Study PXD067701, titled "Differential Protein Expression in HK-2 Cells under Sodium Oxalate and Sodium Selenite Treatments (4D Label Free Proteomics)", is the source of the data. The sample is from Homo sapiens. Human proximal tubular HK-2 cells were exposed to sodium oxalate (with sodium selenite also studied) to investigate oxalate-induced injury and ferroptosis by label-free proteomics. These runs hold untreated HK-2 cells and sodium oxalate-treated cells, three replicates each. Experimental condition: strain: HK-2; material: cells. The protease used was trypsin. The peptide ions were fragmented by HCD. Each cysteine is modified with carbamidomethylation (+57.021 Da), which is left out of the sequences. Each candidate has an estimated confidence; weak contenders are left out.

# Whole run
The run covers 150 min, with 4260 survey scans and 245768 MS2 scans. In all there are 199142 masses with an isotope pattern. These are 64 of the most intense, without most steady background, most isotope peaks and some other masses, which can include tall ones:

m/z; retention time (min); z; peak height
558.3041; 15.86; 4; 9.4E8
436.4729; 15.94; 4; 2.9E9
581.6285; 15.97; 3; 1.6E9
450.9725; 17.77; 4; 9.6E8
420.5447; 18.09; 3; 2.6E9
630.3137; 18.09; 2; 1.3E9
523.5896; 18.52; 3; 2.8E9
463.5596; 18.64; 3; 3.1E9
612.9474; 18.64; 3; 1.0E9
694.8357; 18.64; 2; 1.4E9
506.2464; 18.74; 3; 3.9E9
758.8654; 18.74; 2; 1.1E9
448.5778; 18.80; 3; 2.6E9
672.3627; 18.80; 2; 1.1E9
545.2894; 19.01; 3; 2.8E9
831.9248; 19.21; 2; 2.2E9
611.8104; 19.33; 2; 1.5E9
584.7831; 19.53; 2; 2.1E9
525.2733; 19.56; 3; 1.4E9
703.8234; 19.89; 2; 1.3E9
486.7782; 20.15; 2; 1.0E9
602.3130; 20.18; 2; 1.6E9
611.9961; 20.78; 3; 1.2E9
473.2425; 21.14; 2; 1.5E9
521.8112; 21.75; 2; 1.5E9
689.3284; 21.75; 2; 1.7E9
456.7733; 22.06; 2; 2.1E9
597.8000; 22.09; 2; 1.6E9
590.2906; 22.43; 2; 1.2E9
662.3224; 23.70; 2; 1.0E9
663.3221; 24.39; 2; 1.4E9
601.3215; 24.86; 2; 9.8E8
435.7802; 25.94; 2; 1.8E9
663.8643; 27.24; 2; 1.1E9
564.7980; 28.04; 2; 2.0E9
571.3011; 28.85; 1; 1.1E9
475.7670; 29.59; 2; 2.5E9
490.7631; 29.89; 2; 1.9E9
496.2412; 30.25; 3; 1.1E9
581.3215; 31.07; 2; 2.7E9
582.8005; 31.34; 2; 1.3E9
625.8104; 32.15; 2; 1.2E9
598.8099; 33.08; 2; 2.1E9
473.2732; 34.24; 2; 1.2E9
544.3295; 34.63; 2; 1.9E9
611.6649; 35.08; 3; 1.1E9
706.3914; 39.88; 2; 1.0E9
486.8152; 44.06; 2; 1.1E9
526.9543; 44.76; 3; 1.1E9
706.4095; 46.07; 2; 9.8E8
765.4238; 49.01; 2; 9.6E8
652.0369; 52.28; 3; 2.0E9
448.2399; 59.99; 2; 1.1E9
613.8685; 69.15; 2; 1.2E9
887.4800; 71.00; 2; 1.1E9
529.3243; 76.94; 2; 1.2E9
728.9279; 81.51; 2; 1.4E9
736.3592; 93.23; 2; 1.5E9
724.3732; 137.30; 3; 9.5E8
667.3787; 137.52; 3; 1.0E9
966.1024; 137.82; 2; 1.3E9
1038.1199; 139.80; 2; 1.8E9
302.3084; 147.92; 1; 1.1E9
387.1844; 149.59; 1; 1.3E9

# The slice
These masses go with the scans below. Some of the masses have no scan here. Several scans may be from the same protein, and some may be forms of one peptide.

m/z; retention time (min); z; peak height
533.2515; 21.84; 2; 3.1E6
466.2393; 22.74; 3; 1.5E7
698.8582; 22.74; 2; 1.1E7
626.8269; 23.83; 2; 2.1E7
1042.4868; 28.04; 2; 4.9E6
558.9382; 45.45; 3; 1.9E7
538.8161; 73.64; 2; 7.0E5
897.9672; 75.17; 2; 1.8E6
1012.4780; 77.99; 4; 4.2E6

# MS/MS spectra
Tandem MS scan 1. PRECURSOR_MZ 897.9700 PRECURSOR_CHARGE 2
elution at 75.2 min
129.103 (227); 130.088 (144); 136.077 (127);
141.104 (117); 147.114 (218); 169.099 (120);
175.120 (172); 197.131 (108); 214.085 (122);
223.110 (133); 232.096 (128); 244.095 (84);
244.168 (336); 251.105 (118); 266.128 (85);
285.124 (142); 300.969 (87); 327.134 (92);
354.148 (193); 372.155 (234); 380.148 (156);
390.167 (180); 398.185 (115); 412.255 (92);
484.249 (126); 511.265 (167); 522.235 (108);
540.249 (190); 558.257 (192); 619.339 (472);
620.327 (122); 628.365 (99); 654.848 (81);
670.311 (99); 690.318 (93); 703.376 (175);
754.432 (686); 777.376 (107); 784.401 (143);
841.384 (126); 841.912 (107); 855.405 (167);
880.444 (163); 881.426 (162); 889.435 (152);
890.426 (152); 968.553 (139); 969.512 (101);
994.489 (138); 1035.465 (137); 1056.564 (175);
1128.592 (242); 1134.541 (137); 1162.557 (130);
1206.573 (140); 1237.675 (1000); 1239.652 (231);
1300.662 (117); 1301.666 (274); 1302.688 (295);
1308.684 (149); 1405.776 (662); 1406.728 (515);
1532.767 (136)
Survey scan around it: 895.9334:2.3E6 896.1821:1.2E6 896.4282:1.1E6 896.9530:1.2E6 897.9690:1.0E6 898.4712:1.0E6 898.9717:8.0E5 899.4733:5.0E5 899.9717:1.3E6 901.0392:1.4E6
Top hit: SGSASPAPGDTLPWNLPK
Match confidence: 90%
Protein: Isoform 6 of Dystonin (DST, Q03001-11)
Fragment annotation: y1-H2O 129.103, y1-NH3 130.088, y1 147.114, b3-H2O 214.085, b3 232.096, y2 244.168, b4-H2O 285.124, b5-H2O 372.155, b5 390.167, internal PWN 398.185, b7-H2O 540.249, b7 558.257, y11^2 619.339, y12^2 654.848, y13^2 703.376, y6 754.432, precursor-NH3^2 889.435, y8 968.553, y11 1237.675, y12 1308.684, y13 1405.776

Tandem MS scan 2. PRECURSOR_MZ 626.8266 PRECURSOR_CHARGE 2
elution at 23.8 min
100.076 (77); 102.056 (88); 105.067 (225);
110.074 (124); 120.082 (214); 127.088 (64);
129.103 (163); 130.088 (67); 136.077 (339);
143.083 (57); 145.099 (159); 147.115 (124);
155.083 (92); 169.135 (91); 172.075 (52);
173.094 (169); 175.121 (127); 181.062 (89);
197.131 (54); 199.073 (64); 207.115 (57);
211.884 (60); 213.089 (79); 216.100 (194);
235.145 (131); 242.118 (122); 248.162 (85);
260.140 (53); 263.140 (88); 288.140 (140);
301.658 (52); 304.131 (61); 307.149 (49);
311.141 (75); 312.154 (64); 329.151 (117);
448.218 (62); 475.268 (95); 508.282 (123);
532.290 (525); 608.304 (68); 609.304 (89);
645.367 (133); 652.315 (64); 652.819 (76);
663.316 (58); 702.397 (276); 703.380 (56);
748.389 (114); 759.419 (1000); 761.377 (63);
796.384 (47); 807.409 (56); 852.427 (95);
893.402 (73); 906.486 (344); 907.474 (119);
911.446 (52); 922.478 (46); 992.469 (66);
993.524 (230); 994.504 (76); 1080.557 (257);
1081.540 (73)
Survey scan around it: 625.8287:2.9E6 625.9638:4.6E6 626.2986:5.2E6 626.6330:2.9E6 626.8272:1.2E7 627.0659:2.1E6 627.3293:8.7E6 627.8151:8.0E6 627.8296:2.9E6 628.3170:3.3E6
Top hit: ATSSFGGLGGGSVR
Match confidence: 99%
Protein: Keratin, type I cytoskeletal 19 (KRT19, P08727) (or a close relative)
Fragment annotation: imm F 120.082, a2 145.099, b2-H2O 155.083, internal GGG 172.075, b2 173.094, y1 175.121, b3-H2O 242.118, b4-H2O 329.151, y5 475.268, y6 532.290, y8 702.397, y9 759.419, y10 906.486, y11 993.524, y12 1080.557

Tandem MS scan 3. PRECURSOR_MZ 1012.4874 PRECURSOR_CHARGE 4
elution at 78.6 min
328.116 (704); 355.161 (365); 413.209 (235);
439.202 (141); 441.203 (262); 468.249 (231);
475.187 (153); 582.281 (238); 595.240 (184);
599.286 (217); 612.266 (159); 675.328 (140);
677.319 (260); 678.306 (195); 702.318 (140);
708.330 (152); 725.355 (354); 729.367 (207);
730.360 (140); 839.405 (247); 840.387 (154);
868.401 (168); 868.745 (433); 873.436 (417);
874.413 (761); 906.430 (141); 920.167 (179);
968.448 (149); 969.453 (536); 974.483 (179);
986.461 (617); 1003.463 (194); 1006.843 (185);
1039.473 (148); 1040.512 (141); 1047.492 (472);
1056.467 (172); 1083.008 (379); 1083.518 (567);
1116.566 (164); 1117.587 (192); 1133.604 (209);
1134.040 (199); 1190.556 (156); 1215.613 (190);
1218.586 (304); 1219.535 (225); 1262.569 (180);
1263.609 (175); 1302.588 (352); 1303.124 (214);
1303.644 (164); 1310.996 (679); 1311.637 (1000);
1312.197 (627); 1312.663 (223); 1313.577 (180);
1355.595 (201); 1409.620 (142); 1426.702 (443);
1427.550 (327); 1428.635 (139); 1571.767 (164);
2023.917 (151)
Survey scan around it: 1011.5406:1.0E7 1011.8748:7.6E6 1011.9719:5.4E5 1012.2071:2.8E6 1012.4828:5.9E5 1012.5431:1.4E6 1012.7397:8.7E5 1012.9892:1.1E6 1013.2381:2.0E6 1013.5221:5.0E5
Top hit: QEPQEINFPDDLPGSNTAAPVQETLHGCQPVTQEDGK
Match confidence: 90%
Protein: Tumor necrosis factor receptor superfamily member 5 (CD40, P25942)
Fragment annotation: internal PDD 328.116, b3 355.161, internal PQEI 468.249, internal FPDD 475.187, b5-NH3 595.240, b5 612.266, y6 677.319, y12^2 678.306, b6-NH3 708.330, b6 725.355, b7 839.405, y8 873.436, y25^3 874.413, b8-H2O 968.448, b8 986.461, y18-NH3^2 1003.463, y19^2 1047.492, y20^2 1083.008, b9 1083.518, y22^2 1190.556, y24^2 1262.569, y25-NH3^2 1302.588, b11 1313.577, y12 1355.595, b12-NH3 1409.620

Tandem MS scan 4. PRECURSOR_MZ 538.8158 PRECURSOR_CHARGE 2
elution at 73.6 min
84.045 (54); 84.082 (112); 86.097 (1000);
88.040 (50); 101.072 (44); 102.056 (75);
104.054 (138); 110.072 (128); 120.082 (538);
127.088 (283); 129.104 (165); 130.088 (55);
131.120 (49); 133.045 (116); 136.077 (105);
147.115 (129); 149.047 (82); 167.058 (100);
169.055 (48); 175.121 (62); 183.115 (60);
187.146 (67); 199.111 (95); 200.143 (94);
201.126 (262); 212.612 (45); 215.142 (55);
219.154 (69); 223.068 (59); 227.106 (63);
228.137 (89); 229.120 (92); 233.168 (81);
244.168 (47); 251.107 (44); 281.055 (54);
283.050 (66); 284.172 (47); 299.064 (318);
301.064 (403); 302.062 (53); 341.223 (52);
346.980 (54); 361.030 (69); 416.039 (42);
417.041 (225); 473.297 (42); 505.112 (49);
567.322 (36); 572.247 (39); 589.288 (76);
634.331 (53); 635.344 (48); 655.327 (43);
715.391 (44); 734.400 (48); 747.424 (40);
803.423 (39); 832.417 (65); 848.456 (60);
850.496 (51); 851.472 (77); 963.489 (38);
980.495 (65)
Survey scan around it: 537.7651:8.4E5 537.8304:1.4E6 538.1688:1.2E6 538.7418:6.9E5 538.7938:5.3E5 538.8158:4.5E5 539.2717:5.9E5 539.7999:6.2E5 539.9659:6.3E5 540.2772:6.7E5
Top hit: no reliable match

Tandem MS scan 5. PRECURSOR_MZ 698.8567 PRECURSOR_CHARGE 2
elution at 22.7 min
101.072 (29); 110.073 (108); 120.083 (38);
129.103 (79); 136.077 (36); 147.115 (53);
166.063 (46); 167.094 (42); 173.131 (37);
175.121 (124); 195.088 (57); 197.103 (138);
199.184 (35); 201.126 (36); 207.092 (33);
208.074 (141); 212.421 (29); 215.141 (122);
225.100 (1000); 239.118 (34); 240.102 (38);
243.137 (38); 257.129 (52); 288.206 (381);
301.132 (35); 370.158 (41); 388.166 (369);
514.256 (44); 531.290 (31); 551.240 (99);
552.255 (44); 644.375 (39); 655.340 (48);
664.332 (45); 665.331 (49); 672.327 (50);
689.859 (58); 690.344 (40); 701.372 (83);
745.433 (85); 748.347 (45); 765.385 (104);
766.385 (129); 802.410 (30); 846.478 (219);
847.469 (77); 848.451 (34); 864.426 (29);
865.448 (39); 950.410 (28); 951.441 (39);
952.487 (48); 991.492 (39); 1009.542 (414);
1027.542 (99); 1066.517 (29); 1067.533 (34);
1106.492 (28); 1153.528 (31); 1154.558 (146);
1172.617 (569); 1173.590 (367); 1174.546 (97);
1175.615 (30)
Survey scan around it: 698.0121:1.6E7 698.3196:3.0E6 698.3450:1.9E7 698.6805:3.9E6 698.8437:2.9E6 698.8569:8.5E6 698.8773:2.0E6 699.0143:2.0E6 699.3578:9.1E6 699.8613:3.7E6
Top hit: SHYYTTIQDLR
Match confidence: 99%
Protein: Keratin, type I cytoskeletal 19 (KRT19, P08727) (or a close relative)
Fragment annotation: imm Q 101.072, imm H 110.073, imm Y 136.077, y1 175.121, a2 197.103, b2-H2O 207.092, internal TI 215.141, b2 225.100, y2 288.206, internal HY 301.132, b3-H2O 370.158, b3 388.166, y4 531.290, b4 551.240, y5 644.375, y10^2 655.340, precursor-H2O^2 689.859, precursor-NH3^2 690.344, y6 745.433, y7 846.478, y8 1009.542, y9 1172.617

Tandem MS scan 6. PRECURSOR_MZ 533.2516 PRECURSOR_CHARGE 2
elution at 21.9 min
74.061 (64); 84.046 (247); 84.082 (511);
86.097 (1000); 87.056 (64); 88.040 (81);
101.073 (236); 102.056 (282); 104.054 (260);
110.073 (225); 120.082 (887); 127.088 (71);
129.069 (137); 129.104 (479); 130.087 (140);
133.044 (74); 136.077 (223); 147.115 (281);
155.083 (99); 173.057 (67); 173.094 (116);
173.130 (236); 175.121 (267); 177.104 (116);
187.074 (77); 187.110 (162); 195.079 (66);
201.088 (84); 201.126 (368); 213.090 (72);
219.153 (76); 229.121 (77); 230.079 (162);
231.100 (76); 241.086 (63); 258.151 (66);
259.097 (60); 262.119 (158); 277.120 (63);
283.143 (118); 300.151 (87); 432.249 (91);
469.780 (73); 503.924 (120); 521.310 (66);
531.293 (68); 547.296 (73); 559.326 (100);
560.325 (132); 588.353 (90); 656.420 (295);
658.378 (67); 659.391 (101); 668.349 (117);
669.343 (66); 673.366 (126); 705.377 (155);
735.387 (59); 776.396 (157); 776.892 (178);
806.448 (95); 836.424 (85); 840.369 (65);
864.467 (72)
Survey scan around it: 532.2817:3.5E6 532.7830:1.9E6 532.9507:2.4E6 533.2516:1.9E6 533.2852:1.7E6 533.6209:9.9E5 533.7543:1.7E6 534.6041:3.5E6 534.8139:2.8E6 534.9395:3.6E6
Top hit: DGGMGTMIQR
Match confidence: 75%
Protein: Methionine synthase (MTR, Q99707), if the peptide is right
Fragment annotation: imm T 74.061, imm Q-NH3 84.046, imm L/I 86.097, a1 88.040, imm Q 101.073, imm M 104.054, b2 173.057, y1 175.121, b3 230.079, y6 705.377, y7 836.424

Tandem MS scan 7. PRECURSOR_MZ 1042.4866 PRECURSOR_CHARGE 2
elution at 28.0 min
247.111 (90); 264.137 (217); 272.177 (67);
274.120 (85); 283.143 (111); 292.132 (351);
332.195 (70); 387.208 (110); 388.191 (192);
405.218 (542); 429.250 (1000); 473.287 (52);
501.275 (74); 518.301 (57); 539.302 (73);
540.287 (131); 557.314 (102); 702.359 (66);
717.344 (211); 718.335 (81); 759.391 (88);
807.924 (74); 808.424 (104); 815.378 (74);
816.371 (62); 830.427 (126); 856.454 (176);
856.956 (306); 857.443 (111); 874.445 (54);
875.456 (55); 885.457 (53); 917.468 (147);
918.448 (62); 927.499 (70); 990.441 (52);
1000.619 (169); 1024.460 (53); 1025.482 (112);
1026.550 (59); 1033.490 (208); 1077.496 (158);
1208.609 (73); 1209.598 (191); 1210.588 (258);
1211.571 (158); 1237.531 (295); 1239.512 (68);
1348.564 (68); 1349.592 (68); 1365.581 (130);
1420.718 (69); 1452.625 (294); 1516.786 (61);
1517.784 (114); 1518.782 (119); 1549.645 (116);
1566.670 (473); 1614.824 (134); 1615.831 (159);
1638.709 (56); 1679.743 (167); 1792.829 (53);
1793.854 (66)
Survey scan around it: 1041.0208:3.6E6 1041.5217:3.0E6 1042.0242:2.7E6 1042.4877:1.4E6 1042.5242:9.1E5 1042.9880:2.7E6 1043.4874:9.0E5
Top hit: QYLINSQCCSLCQPGQK
Match confidence: 99%
Protein: Tumor necrosis factor receptor superfamily member 5 (CD40, P25942)
Fragment annotation: a2 264.137, b2-H2O 274.120, internal QPG 283.143, b2 292.132, y3 332.195, b3-H2O 387.208, b3-NH3 388.191, b3 405.218, y4 429.250, b4-NH3 501.275, b4 518.301, y5-NH3 540.287, y5 557.314, b6-NH3 702.359, y6 717.344, y7 830.427, y8 917.468, b8-NH3 990.441, precursor-H2O^2 1033.490, y9 1077.496, y10 1237.531, y11-NH3 1348.564, b11-H2O 1349.592, y11 1365.581, y12 1452.625, y13-NH3 1549.645, y13 1566.670, b13-NH3 1638.709, y14 1679.743, y15 1792.829

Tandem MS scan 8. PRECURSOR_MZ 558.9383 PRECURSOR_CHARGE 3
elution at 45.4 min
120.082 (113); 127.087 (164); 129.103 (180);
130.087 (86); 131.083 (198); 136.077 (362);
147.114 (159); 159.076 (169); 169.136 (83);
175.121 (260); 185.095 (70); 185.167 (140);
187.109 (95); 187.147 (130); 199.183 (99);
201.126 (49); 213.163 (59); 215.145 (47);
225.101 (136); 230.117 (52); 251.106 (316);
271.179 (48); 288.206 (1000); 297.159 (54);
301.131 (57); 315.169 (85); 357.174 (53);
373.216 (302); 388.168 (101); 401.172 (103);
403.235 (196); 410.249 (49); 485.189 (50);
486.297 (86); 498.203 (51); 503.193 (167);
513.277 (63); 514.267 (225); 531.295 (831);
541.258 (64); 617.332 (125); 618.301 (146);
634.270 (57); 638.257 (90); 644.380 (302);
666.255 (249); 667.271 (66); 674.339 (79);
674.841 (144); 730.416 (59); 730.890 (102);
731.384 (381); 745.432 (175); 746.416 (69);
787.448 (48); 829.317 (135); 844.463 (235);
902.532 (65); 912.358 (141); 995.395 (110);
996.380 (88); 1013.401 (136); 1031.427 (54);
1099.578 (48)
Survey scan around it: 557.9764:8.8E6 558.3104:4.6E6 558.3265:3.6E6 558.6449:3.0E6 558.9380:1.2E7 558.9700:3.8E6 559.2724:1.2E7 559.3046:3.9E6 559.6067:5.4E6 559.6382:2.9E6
Relative to scan 5, the neutral mass is about 278.09 Da heavier. The peaks in common include that scan's y1, y2, y4, y5 and y6. Moved by the same mass: scan 5's b2 to 503.193 (b4 here), b3 to 666.255 (b5 here), b4 to 829.317 (b6 here).
Top hit: DYSHYYTTIQDLR
Match confidence: 99%
Protein: Keratin, type I cytoskeletal 19 (KRT19, P08727) (or a close relative)
Fragment annotation: imm Y 136.077, y1 175.121, internal SH 225.101, a2 251.106, y2-NH3 271.179, y2 288.206, internal HY 301.131, y6^2 373.216, internal YSH 388.168, y3 403.235, b4-H2O 485.189, b4 503.193, y4-H2O 513.277, y4-NH3 514.267, y4 531.295, y5 644.380, b5 666.255, y6 745.432, b6 829.317, b7-H2O 912.358, b8-H2O 1013.401, b8 1031.427

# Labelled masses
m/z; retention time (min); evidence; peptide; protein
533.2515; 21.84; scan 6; DGGMGTMIQR (uncertain); MTR, if the peptide is right
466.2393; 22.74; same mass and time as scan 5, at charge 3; SHYYTTIQDLR; KRT19 (or a close relative)
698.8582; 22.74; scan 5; SHYYTTIQDLR; KRT19 (or a close relative)
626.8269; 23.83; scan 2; ATSSFGGLGGGSVR; KRT19 (or a close relative)
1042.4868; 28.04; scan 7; QYLINSQCCSLCQPGQK; CD40
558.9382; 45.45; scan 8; DYSHYYTTIQDLR; KRT19 (or a close relative)
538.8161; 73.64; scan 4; unknown; -
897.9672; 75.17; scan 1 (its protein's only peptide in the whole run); SGSASPAPGDTLPWNLPK; DST (rests on one peptide)
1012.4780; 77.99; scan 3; QEPQEINFPDDLPGSNTAAPVQETLHGCQPVTQEDGK; CD40

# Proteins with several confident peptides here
- Scans 2, 5 and 8: 3 peptides of Keratin, type I cytoskeletal 19 (KRT19, P08727). These scans cover residues 11-24 and 126-138 of its 400 residues.
- Scans 3 and 7: 2 peptides of Tumor necrosis factor receptor superfamily member 5 (CD40, P25942). These scans cover residues 30-46 and 231-267 of its 277 residues.